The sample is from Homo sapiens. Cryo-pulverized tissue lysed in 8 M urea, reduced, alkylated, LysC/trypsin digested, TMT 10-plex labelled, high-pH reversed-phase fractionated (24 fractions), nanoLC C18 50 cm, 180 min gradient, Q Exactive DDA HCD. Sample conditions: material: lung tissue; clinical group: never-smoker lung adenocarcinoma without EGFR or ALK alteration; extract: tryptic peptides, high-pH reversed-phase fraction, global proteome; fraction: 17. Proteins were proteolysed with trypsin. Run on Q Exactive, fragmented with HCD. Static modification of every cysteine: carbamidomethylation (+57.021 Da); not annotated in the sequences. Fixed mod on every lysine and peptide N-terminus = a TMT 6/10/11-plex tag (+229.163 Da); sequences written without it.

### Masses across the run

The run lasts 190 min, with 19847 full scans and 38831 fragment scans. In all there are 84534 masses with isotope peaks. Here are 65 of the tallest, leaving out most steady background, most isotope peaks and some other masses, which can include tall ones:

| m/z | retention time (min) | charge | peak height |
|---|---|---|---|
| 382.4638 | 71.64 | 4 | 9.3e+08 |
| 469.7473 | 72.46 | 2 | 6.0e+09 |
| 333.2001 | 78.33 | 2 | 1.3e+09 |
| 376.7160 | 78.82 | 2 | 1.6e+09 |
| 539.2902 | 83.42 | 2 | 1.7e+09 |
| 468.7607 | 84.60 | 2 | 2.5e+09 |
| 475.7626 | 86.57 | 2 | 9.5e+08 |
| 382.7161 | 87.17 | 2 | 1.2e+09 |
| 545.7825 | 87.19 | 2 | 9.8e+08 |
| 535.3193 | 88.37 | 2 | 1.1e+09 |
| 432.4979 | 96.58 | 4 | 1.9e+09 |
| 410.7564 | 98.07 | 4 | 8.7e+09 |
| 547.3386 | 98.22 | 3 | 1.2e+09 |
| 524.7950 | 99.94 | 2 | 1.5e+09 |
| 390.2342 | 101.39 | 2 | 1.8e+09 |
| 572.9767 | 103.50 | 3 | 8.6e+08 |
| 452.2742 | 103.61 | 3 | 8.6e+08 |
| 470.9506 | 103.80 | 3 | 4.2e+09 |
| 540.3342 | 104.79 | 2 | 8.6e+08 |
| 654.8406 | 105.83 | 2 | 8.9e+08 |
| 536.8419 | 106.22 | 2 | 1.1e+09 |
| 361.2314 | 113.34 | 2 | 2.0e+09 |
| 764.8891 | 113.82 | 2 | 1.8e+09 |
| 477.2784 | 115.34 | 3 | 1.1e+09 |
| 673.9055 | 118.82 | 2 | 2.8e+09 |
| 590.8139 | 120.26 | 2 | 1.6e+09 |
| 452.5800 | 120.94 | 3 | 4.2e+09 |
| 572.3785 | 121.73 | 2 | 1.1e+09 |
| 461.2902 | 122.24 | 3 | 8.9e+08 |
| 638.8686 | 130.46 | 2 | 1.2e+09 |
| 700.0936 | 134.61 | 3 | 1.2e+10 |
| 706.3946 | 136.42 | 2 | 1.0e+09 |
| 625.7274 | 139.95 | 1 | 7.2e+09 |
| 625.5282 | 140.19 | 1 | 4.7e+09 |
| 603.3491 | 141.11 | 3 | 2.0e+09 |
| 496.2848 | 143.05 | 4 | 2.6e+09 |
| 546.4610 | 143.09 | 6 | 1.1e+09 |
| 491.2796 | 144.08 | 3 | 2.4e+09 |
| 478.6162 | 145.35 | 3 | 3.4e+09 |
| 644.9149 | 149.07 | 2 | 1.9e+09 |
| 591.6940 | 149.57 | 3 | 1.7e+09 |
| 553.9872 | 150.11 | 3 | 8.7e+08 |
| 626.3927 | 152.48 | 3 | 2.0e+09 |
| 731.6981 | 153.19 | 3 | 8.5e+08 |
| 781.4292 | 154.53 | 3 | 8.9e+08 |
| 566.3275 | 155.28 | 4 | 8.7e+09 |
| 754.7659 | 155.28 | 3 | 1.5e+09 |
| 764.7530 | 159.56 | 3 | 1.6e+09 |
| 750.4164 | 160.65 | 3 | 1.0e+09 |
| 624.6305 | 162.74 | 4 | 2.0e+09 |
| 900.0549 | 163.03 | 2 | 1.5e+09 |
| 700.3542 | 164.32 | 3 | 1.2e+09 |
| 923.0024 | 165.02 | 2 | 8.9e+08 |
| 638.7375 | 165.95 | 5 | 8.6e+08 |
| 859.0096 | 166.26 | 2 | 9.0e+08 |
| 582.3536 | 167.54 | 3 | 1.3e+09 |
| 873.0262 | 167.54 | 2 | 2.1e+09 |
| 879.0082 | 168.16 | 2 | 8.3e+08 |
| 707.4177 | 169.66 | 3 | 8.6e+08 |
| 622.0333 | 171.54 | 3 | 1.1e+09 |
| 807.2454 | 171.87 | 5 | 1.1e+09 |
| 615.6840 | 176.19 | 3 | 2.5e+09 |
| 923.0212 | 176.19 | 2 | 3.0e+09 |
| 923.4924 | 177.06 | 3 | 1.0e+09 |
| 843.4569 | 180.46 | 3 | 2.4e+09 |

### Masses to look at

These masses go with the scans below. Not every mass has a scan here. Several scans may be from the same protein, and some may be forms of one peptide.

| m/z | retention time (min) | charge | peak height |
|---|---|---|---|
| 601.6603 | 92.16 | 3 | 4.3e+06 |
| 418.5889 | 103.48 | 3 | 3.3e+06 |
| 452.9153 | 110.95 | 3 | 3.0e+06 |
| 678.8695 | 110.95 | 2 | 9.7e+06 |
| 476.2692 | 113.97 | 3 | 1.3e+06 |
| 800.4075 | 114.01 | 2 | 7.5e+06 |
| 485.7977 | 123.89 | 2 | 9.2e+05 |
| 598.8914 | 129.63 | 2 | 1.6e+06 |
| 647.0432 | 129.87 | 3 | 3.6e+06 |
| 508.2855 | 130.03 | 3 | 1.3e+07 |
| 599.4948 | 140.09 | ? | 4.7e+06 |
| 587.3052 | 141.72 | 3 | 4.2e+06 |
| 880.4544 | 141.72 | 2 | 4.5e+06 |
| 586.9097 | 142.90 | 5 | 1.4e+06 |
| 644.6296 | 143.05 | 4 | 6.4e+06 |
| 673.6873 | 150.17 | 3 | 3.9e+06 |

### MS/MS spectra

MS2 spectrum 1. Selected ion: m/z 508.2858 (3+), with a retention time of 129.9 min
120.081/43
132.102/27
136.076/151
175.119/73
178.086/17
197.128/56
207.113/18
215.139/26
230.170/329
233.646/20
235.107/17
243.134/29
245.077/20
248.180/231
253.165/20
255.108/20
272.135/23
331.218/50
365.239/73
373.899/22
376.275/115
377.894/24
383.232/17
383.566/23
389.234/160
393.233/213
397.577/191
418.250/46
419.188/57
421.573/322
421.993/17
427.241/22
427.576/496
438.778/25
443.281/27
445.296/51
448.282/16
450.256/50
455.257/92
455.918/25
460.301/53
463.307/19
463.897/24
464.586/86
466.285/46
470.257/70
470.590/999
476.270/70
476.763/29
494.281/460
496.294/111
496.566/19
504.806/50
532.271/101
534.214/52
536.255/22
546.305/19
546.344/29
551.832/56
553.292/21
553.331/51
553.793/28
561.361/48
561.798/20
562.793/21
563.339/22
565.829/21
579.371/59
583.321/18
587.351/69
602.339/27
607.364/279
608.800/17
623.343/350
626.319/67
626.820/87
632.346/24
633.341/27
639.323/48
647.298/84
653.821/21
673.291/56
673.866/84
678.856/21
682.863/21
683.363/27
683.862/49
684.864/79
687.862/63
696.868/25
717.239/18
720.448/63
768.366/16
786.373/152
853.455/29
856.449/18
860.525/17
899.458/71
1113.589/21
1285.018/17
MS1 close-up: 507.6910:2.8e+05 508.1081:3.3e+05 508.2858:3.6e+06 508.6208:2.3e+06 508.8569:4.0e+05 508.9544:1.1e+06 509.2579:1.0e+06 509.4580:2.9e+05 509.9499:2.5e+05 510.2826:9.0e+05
Suggested sequence: YTLLRDRDEL
Confidence in the match: 99%
Could also be: none
Protein: Endoplasmic reticulum resident protein 44 (ERP44, Q9BS26)
Labelled peaks: 132.102 -> y1, 136.076 -> imm. Y, 230.170 -> cleaved tag, 243.134 -> y2-H2O, 365.239 -> a1, 393.233 -> b1, 438.778 -> b5^2, 466.285 -> a2, 476.270 -> b2-H2O, 494.281 -> b2, 496.294 -> b6^2, 532.271 -> y4, 565.829 -> b7-NH3^2, 579.371 -> a3, 607.364 -> b3, 623.343 -> b8-NH3^2, 647.298 -> y5, 687.862 -> b9-NH3^2, 720.448 -> b4, 786.373 -> y6-NH3, 899.458 -> y7-NH3, 1113.589 -> y9-NH3

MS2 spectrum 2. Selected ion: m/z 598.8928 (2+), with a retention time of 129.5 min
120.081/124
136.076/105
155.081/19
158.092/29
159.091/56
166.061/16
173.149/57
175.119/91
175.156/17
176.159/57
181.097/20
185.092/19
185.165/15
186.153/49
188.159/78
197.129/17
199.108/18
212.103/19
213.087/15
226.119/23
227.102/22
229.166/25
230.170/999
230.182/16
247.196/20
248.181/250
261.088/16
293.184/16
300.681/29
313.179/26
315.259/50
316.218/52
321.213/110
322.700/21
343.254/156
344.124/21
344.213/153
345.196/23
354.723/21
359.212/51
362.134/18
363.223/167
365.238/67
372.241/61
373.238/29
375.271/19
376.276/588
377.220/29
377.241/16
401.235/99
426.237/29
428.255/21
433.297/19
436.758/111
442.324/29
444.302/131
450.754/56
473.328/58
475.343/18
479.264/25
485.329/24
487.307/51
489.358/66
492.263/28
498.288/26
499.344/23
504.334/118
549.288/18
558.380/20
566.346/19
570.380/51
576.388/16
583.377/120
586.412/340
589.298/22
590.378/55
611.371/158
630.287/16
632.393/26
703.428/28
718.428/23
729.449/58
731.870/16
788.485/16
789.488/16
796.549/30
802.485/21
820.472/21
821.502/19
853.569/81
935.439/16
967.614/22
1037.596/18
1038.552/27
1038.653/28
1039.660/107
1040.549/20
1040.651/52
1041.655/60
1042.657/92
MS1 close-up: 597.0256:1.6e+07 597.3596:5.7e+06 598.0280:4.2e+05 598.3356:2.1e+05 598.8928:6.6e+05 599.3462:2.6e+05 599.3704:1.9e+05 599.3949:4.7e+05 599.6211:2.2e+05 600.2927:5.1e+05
Suggested sequence: NGPLPLK
Confidence in the match: 98%
Could also be: none
Protein: Polycomb complex protein BMI-1 (BMI1, P35226) (or a close relative)
Labelled peaks: 230.170 -> cleaved tag, 316.218 -> a1, 344.213 -> b1, 373.238 -> a2, 376.276 -> y1, 401.235 -> b2, 489.358 -> y2, 498.288 -> b3, 583.377 -> a4, 586.412 -> y3, 590.378 -> precursor-NH3^2, 611.371 -> b4, 796.549 -> y5, 821.502 -> b6, 853.569 -> y6

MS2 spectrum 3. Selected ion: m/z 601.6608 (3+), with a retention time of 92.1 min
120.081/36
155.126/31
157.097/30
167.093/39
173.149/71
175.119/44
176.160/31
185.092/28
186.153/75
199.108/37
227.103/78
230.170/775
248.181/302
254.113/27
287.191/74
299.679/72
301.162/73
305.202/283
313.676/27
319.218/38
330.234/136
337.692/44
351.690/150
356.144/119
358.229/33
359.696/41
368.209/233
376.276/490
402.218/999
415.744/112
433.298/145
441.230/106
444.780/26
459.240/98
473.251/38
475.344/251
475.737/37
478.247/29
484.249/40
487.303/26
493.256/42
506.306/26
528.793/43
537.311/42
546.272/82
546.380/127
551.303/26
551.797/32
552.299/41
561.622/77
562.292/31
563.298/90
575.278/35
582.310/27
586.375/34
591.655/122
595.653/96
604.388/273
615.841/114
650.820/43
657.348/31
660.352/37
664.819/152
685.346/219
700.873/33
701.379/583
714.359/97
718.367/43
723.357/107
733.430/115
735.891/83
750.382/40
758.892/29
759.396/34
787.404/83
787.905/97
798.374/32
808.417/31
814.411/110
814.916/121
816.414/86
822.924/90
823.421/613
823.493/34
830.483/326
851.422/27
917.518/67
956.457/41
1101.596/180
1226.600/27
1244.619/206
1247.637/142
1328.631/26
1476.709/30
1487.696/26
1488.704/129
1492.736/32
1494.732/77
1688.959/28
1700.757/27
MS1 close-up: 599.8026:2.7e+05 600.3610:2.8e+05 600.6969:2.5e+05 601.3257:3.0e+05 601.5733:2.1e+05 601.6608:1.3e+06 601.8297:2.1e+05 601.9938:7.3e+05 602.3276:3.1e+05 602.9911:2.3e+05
Suggested sequence: GN[+0.9840]GSRPSSPEEVK
Confidence in the match: 99%
Could also be: none
Protein: Collagen alpha-1(XIV) chain (COL14A1, Q05707)
Labelled peaks: 157.097 -> int(PS-CO), 185.092 -> int(PS), 199.108 -> int(PE-CO), 227.103 -> int(PE), 230.170 -> cleaved tag, 287.191 -> b1, 301.162 -> int(GSR), 351.690 -> b5^2, 356.144 -> int(PEE), 376.276 -> y1, 402.218 -> b2, 415.744 -> y5^2, 441.230 -> b3-H2O, 459.240 -> b3, 475.344 -> y2, 478.247 -> b8-H2O^2, 546.272 -> b4, 551.303 -> y8^2, 586.375 -> y3-H2O, 595.653 -> precursor-H2O^3, 604.388 -> y3, 664.819 -> b11^2, 685.346 -> b5-NH3, 701.379 -> y11^2, 714.359 -> b12^2, 733.430 -> y4, 750.382 -> y12-NH3^2, 758.892 -> y12^2, 759.396 -> y12^2 isotope, 830.483 -> y5, 917.518 -> y6, 956.457 -> b8-NH3, 1101.596 -> y8, 1328.631 -> b11

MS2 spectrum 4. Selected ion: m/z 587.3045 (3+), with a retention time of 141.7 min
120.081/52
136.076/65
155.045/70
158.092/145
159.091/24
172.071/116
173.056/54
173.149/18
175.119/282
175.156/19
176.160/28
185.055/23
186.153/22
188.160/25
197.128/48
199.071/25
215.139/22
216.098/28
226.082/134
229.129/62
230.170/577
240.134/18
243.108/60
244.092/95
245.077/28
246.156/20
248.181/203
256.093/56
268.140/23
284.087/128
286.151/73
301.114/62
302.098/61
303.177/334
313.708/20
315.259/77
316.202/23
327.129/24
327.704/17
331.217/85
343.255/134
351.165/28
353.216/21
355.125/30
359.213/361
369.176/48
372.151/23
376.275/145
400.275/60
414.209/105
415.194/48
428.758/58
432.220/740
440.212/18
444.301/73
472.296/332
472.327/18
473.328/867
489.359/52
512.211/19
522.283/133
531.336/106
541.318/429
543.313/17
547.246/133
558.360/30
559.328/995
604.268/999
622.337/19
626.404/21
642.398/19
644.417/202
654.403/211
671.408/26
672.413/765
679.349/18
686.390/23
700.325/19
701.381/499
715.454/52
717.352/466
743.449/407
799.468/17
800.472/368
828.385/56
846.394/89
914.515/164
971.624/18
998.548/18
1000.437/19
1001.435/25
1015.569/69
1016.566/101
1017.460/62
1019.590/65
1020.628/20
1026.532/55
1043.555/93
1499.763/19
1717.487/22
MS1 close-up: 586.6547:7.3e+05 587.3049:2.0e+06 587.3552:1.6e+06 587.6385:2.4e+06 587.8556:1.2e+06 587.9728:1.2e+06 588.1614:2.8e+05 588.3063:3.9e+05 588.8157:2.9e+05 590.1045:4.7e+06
Suggested sequence: ELSLAGNELGDEGAR
Confidence in the match: 99%
Could also be: none
Protein: Ribonuclease inhibitor (RNH1, P13489)
Labelled peaks: 158.092 -> y1-NH3, 172.071 -> int(GN), 173.056 -> int(GD), 175.119 -> y1, 216.098 -> int(NE-CO), 226.082 -> int(NE-H2O), 229.129 -> y2-NH3, 230.170 -> cleaved tag, 243.108 -> int(AGN), 244.092 -> int(NE), 245.077 -> int(DE), 246.156 -> y2, 284.087 -> int(GDE-H2O), 286.151 -> y3-NH3, 301.114 -> int(GNE), 302.098 -> int(GDE), 303.177 -> y3, 331.217 -> a1, 359.213 -> b1, 372.151 -> int(AGNE), 414.209 -> y4-H2O, 415.194 -> y4-NH3, 432.220 -> y4, 444.301 -> a2, 472.296 -> b2, 531.336 -> a3, 541.318 -> b3-H2O, 547.246 -> y5, 559.328 -> b3, 604.268 -> y6, 644.417 -> a4, 654.403 -> b4-H2O, 672.413 -> b4, 700.325 -> y7-NH3, 715.454 -> a5, 717.352 -> y7, 743.449 -> b5, 800.472 -> b6, 828.385 -> y8-H2O, 846.394 -> y8, 914.515 -> b7, 1000.437 -> y10-NH3, 1017.460 -> y10, 1026.532 -> b8-NH3, 1043.555 -> b8

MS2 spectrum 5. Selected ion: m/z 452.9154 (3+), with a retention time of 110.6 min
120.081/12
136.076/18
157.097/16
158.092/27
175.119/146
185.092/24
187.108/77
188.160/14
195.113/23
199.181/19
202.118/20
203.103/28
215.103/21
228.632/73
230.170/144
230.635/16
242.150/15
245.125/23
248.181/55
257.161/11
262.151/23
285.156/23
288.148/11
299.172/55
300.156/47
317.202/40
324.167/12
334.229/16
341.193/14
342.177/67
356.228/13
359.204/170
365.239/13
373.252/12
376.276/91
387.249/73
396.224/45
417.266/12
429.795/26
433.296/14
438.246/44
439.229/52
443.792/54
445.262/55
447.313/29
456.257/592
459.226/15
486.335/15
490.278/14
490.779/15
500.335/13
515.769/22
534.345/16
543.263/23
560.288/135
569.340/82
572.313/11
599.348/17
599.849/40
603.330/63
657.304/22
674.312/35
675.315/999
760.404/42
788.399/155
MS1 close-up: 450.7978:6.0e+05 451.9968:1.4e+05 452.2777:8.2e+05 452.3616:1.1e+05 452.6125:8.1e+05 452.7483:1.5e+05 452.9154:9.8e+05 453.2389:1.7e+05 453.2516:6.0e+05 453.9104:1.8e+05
Suggested sequence: SQDDIIPPSR
Confidence in the match: 99%
Could also be: none
Protein: Collagen alpha-1(XIV) chain (COL14A1, Q05707)
Labelled peaks: 157.097 -> int(PS-CO), 158.092 -> y1-NH3, 175.119 -> y1, 185.092 -> int(PS), 195.113 -> int(PP), 228.632 -> y4^2, 230.170 -> cleaved tag, 245.125 -> y2-NH3, 262.151 -> y2, 317.202 -> b1, 341.193 -> y3-H2O, 342.177 -> y3-NH3, 359.204 -> y3, 417.266 -> a2, 438.246 -> y4-H2O, 439.229 -> y4-NH3, 445.262 -> b2, 456.257 -> y4, 543.263 -> b3-NH3, 560.288 -> b3, 569.340 -> y5, 657.304 -> b4-H2O, 675.315 -> b4, 760.404 -> a5, 788.399 -> b5

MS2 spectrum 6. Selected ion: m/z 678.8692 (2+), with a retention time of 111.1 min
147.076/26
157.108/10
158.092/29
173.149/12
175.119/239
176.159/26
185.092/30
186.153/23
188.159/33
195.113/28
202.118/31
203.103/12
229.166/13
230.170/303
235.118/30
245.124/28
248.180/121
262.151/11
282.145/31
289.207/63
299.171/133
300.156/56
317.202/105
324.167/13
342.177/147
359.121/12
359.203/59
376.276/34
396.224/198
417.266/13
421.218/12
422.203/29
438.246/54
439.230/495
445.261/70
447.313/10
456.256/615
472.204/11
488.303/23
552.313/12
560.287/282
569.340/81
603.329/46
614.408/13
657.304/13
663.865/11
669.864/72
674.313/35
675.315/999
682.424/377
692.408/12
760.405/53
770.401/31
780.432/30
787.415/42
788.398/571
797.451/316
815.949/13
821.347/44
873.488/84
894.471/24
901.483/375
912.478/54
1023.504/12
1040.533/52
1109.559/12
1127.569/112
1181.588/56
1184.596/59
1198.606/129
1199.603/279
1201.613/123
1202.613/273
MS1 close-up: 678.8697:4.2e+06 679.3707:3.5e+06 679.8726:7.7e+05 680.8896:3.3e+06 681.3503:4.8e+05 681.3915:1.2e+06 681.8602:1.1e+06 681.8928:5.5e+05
Same neutral mass as scan 5, at another charge. Shared peaks include that scan's b3, b4, b5, y1, y2, y3, y4 and y5.
Suggested sequence: SQDDIIPPSR
Confidence in the match: 99%
Could also be: none
Protein: Collagen alpha-1(XIV) chain (COL14A1, Q05707)
Labelled peaks: 157.108 -> y1-H2O, 158.092 -> y1-NH3, 175.119 -> y1, 185.092 -> int(PS), 195.113 -> int(PP), 230.170 -> cleaved tag, 245.124 -> y2-NH3, 262.151 -> y2, 282.145 -> int(PPS), 289.207 -> a1, 317.202 -> b1, 342.177 -> y3-NH3, 359.121 -> int(QDD), 359.203 -> y3, 417.266 -> a2, 438.246 -> y4-H2O, 439.230 -> y4-NH3, 445.261 -> b2, 456.256 -> y4, 472.204 -> int(QDDI), 552.313 -> y5-NH3, 560.287 -> b3, 569.340 -> y5, 657.304 -> b4-H2O, 669.864 -> precursor-H2O^2, 675.315 -> b4, 682.424 -> y6, 760.405 -> a5, 780.432 -> y7-NH3, 788.398 -> b5, 797.451 -> y7, 873.488 -> a6, 894.471 -> y8-H2O, 901.483 -> b6, 912.478 -> y8, 1023.504 -> y9-NH3, 1040.533 -> y9

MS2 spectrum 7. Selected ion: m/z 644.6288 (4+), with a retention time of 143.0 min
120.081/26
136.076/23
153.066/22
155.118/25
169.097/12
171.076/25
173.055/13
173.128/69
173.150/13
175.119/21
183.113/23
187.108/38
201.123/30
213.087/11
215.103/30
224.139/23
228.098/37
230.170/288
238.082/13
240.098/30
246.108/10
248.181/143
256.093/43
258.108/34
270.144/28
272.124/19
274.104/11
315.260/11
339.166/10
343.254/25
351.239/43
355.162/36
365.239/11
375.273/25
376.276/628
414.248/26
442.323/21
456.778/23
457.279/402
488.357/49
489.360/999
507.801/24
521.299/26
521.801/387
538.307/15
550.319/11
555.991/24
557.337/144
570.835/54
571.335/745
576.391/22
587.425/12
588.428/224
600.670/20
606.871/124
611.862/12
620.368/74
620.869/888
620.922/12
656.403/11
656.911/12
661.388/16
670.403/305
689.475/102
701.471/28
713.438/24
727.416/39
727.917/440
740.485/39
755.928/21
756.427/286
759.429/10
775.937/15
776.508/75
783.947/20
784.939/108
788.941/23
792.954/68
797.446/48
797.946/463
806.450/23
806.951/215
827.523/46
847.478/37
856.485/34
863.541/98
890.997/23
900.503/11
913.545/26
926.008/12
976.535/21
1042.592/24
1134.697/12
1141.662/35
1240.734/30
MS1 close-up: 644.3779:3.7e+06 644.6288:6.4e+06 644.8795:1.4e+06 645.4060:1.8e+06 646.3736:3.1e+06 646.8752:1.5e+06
Suggested sequence: GGKPDEVVVDGTVSSTVLK at M+1
Confidence in the match: 99%
Could also be: none
Protein: Collagen alpha-1(XIV) chain (COL14A1, Q05707)
Labelled peaks: 169.097 -> int(VS-H2O), 173.055 -> int(DG), 173.128 -> int(TV-CO), 183.113 -> int(TV-H2O), 187.108 -> int(VS), 201.123 -> int(TV), 213.087 -> int(PD), 215.103 -> int(VD), 230.170 -> cleaved tag, 256.093 -> int(DGT-H2O), 272.124 -> int(VDG), 274.104 -> int(DGT), 351.239 -> b3^2, 376.276 -> y1, 457.279 -> b5^2, 489.360 -> y2, 521.801 -> b6^2, 571.335 -> b7^2, 588.428 -> y3, 611.862 -> b8-H2O^2, 620.869 -> b8^2, 670.403 -> b9^2, 689.475 -> y4, 701.471 -> b3, 727.917 -> b10^2, 756.427 -> b11^2, 776.508 -> y5, 797.946 -> b12-H2O^2, 806.951 -> b12^2, 847.478 -> b13-H2O^2, 856.485 -> b13^2, 863.541 -> y6, 890.997 -> b14-H2O^2, 913.545 -> b5, 1042.592 -> b6, 1141.662 -> b7, 1240.734 -> b8

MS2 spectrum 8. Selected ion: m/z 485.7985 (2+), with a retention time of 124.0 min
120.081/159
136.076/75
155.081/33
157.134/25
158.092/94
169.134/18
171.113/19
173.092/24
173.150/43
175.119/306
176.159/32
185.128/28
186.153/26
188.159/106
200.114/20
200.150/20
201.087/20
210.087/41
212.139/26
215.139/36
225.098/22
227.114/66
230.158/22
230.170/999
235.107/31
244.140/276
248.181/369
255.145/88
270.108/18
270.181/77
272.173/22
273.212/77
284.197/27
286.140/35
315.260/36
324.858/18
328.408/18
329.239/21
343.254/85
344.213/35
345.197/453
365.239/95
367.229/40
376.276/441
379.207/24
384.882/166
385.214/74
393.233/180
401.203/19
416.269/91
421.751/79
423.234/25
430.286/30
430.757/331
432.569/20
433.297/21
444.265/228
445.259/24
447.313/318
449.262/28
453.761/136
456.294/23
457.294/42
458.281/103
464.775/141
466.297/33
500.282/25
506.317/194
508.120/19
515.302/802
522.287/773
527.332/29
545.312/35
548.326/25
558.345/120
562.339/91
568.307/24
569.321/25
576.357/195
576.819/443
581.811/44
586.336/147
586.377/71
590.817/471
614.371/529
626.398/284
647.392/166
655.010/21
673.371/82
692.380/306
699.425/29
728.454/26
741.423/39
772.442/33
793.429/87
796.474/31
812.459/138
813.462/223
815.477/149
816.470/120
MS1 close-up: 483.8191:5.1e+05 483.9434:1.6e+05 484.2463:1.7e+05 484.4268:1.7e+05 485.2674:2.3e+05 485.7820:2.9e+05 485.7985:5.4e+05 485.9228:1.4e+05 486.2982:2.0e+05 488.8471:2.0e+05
Suggested sequence: DLGLAPR
Confidence in the match: 35%
Could also be: another sequence or form, 65%
Protein: Protocadherin gamma-A4 (PCDHGA4, Q9Y5G9) (or a close relative), if the peptide is right
Labelled peaks: 158.092 -> y1-NH3, 175.119 -> y1, 230.170 -> cleaved tag, 255.145 -> y2-NH3, 272.173 -> y2, 345.197 -> b1, 430.286 -> a2, 456.294 -> y4, 458.281 -> b2, 515.302 -> b3, 626.398 -> y6, 699.425 -> b5, 796.474 -> b6

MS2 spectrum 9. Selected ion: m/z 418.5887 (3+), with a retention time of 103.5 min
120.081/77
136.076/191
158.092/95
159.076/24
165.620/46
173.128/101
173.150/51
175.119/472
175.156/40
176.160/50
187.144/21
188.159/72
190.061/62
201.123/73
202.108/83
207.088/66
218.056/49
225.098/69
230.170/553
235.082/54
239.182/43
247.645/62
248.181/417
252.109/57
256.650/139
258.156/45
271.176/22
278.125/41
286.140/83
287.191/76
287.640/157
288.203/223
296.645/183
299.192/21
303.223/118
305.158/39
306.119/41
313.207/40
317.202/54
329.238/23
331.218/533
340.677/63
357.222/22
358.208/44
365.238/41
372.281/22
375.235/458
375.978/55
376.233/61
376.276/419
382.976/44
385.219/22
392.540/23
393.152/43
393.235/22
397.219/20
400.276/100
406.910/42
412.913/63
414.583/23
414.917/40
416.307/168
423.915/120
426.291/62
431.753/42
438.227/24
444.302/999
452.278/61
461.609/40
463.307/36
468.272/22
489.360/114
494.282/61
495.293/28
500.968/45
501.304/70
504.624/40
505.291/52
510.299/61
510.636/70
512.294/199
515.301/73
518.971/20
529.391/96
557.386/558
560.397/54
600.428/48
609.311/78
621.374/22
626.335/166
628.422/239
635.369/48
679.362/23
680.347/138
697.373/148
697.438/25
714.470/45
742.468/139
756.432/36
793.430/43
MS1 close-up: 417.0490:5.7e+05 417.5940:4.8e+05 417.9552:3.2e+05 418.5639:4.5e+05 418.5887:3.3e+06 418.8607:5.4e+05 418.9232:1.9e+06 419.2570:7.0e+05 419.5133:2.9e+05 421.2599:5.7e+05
Suggested sequence: TLLANHSLR
Confidence in the match: 99%
Could also be: none
Protein: Ribonuclease inhibitor (RNH1, P13489)
Labelled peaks: 158.092 -> y1-NH3, 173.128 -> int(SL-CO), 175.119 -> y1, 201.123 -> int(SL), 207.088 -> int(HS-H2O), 225.098 -> int(HS), 230.170 -> cleaved tag, 247.645 -> y4-H2O^2, 252.109 -> int(NH), 256.650 -> y4^2, 271.176 -> y2-NH3, 288.203 -> y2, 303.223 -> a1, 305.158 -> y5-NH3^2, 331.218 -> b1, 340.677 -> y6-NH3^2, 357.222 -> y3-H2O, 358.208 -> y3-NH3, 375.235 -> y3, 397.219 -> y7-NH3^2, 412.913 -> precursor-NH3^3, 416.307 -> a2, 426.291 -> b2-H2O, 431.753 -> b6-NH3^2, 444.302 -> b2, 494.282 -> y4-H2O, 512.294 -> y4, 529.391 -> a3, 557.386 -> b3, 600.428 -> a4, 609.311 -> y5-NH3, 626.335 -> y5, 628.422 -> b4, 679.362 -> y6-H2O, 680.347 -> y6-NH3, 697.373 -> y6, 714.470 -> a5, 742.468 -> b5, 793.430 -> y7-NH3

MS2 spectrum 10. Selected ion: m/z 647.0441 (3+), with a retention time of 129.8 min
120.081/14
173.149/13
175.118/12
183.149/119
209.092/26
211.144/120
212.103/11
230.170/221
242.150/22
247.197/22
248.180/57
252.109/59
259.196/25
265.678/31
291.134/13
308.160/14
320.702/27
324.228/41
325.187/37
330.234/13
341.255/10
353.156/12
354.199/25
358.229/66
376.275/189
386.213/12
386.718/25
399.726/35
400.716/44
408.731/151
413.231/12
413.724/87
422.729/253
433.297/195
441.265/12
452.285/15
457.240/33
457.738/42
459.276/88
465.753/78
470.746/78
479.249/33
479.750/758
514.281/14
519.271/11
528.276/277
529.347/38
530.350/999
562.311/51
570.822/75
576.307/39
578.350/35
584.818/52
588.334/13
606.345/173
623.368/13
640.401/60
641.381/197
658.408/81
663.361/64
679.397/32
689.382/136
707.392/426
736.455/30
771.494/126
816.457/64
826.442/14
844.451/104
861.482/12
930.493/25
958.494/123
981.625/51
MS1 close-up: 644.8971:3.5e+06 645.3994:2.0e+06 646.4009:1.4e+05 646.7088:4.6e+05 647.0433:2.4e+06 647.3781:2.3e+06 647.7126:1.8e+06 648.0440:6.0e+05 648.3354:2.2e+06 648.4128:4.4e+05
Suggested sequence: QTFTHNPLLQPGK
Confidence in the match: 99%
Could also be: none
Protein: Mitochondrial inner membrane protein OXA1L (OXA1L, Q15070)
Labelled peaks: 120.081 -> imm. F, 183.149 -> int(PL-CO), 211.144 -> int(PL), 212.103 -> int(NP), 230.170 -> cleaved tag, 242.150 -> int(LQ), 252.109 -> int(HN), 265.678 -> y3^2, 324.228 -> int(PLL), 325.187 -> int(NPL), 330.234 -> a1, 353.156 -> int(THN), 358.229 -> b1, 376.275 -> y1, 413.724 -> b5-H2O^2, 422.729 -> b5^2, 433.297 -> y2, 441.265 -> b2-H2O, 452.285 -> int(PLLQ), 459.276 -> b2, 470.746 -> b6-H2O^2, 479.750 -> b6^2, 519.271 -> b7-H2O^2, 528.276 -> b7^2, 530.350 -> y3, 576.307 -> b8-NH3^2, 578.350 -> a3, 584.818 -> b8^2, 588.334 -> b3-H2O, 606.345 -> b3, 640.401 -> y4-H2O, 641.381 -> y4-NH3, 658.408 -> y4, 679.397 -> a4, 689.382 -> b4-H2O, 707.392 -> b4, 771.494 -> y5, 816.457 -> a5, 826.442 -> b5-H2O, 844.451 -> b5, 930.493 -> a6, 958.494 -> b6, 981.625 -> y7

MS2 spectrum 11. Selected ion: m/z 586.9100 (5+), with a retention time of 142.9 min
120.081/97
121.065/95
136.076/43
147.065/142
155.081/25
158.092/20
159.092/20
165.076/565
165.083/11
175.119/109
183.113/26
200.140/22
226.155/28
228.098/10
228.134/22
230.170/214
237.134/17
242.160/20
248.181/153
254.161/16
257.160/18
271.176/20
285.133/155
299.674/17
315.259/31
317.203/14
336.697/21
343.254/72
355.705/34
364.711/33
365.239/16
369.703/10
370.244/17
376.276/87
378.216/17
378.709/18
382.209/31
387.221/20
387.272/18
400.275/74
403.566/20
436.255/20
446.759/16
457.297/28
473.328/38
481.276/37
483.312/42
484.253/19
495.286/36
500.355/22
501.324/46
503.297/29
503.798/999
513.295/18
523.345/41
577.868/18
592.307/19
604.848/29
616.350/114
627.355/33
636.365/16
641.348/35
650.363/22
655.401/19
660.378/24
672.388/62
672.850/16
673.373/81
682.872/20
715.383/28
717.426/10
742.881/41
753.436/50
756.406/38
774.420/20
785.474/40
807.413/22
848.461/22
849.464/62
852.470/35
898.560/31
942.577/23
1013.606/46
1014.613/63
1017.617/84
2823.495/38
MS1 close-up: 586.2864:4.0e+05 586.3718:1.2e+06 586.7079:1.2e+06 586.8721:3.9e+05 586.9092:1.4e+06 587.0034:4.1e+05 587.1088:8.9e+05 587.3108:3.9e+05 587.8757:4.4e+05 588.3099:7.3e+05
Suggested sequence: IGTDGTQVAM[+15.9949]VQFTDDPRTEFK
Confidence in the match: 90%
Could also be: none
Protein: Collagen alpha-1(XIV) chain (COL14A1, Q05707)
Labelled peaks: 120.081 -> imm. F, 230.170 -> cleaved tag, 315.259 -> a1, 343.254 -> b1, 376.276 -> y1, 400.275 -> b2, 446.759 -> y5-NH3^2, 473.328 -> a3, 483.312 -> b3-H2O, 484.253 -> int(PRTE), 495.286 -> y6-NH3^2, 501.324 -> b3, 503.798 -> y6^2, 523.345 -> y2, 616.350 -> b4, 673.373 -> b5, 742.881 -> y10^2, 753.436 -> y4, 756.406 -> b6-H2O, 774.420 -> b6

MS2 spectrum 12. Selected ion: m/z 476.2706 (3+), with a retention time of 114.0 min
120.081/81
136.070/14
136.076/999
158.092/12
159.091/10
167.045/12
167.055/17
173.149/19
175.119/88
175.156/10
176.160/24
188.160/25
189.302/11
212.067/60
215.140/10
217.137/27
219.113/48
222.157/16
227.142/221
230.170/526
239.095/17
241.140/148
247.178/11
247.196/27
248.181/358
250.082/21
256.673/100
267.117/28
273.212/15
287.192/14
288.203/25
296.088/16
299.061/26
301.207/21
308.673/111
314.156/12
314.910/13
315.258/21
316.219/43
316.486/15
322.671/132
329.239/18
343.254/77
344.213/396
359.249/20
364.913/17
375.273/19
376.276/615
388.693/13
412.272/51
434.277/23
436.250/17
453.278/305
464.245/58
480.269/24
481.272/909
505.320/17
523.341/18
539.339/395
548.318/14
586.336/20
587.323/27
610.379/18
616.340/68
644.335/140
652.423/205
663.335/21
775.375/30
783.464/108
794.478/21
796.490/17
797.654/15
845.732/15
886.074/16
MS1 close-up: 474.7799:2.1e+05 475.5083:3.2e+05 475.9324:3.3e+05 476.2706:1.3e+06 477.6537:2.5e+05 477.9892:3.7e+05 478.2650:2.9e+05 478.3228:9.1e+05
Suggested sequence: NHYMLYK
Confidence in the match: 99%
Could also be: none
Protein: Integrin beta-5 (ITGB5, P18084)
Labelled peaks: 136.076 -> imm. Y, 230.170 -> cleaved tag, 241.140 -> b2^2, 314.156 -> b3-NH3^2, 316.219 -> a1, 322.671 -> b3^2, 344.213 -> b1, 359.249 -> y1-NH3, 376.276 -> y1, 453.278 -> a2, 464.245 -> b2-NH3, 481.272 -> b2, 539.339 -> y2, 616.340 -> a3, 644.335 -> b3, 652.423 -> y3, 775.375 -> b4, 783.464 -> y4

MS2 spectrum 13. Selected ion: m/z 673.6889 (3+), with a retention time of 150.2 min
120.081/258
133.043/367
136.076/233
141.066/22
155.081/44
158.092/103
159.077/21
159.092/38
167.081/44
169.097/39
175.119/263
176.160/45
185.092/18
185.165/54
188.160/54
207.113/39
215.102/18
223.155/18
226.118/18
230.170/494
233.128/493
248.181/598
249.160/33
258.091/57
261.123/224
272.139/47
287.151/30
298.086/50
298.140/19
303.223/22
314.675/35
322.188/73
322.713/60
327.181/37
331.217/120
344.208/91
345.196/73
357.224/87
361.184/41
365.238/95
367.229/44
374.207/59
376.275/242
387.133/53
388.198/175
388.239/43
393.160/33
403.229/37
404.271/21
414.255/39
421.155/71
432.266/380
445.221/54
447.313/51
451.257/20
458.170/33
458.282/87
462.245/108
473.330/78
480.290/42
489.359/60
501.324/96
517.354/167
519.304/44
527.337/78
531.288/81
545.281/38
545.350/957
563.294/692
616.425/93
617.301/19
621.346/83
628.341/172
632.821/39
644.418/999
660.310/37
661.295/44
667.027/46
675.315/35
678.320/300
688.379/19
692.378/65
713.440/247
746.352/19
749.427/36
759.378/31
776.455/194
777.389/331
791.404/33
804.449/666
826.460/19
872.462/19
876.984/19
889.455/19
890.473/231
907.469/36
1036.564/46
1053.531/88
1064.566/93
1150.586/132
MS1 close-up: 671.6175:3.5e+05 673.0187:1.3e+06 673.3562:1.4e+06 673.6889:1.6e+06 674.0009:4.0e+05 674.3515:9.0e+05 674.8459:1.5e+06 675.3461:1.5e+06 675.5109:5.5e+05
Suggested sequence: TTLVCPYLVDTGM[+15.9949]FR at M+1
Confidence in the match: 90%
Could also be: none
Protein: Retinol dehydrogenase 10 (RDH10, Q8IZV5)
Labelled peaks: 120.081 -> imm. F, 133.043 -> imm. C(cam), 136.076 -> imm. Y, 158.092 -> y1-NH3, 175.119 -> y1, 230.170 -> cleaved tag, 303.223 -> a1, 322.188 -> y2, 331.217 -> b1, 374.207 -> int(PYL), 404.271 -> a2, 414.255 -> b2-H2O, 421.155 -> int(CPY), 432.266 -> b2, 462.245 -> y4-CH4SO, 517.354 -> a3, 527.337 -> b3-H2O, 545.350 -> b3, 563.294 -> y5-CH4SO, 616.425 -> a4, 644.418 -> b4, 678.320 -> y6-CH4SO, 776.455 -> a5, 777.389 -> y7-CH4SO, 804.449 -> b5, 890.473 -> y8-CH4SO, 1036.564 -> a7, 1053.531 -> y9-CH4SO, 1064.566 -> b7, 1150.586 -> y10-CH4SO

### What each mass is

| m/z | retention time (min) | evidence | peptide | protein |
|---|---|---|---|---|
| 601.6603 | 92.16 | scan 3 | GN[+0.9840]GSRPSSPEEVK | COL14A1 |
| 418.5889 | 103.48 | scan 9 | TLLANHSLR | RNH1 |
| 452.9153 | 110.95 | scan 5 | SQDDIIPPSR | COL14A1 |
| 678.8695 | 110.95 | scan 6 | SQDDIIPPSR | COL14A1 |
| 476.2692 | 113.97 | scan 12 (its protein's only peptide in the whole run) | NHYMLYK | ITGB5 (rests on one peptide) |
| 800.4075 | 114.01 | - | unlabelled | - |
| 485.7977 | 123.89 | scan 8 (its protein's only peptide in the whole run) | DLGLAPR (only a guess) | PCDHGA4 (or a close relative), if the peptide is right (rests on one peptide) |
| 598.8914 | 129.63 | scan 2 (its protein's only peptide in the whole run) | NGPLPLK | BMI1 (or a close relative) (rests on one peptide) |
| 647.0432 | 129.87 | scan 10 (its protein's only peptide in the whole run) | QTFTHNPLLQPGK | OXA1L (rests on one peptide) |
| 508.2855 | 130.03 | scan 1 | YTLLRDRDEL | ERP44 |
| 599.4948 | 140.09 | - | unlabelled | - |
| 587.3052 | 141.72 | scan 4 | ELSLAGNELGDEGAR | RNH1 |
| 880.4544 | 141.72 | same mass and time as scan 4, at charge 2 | ELSLAGNELGDEGAR | RNH1 |
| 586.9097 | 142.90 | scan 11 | IGTDGTQVAM[+15.9949]VQFTDDPRTEFK | COL14A1 |
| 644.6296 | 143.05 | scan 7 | GGKPDEVVVDGTVSSTVLK at M+1 | COL14A1 |
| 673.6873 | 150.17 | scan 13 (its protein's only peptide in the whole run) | TTLVCPYLVDTGM[+15.9949]FR at M+1 | RDH10 (rests on one peptide) |

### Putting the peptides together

- Scans 3, 5, 6, 7 and 11: 4 peptides of Collagen alpha-1(XIV) chain (COL14A1, Q05707). These scans cover residues 136-148, 271-280, 392-410 and 1065-1086 of its 1796 residues.
- Scans 4 and 9: 2 peptides of Ribonuclease inhibitor (RNH1, P13489). These scans cover residues 288-302 and 393-401 of its 461 residues.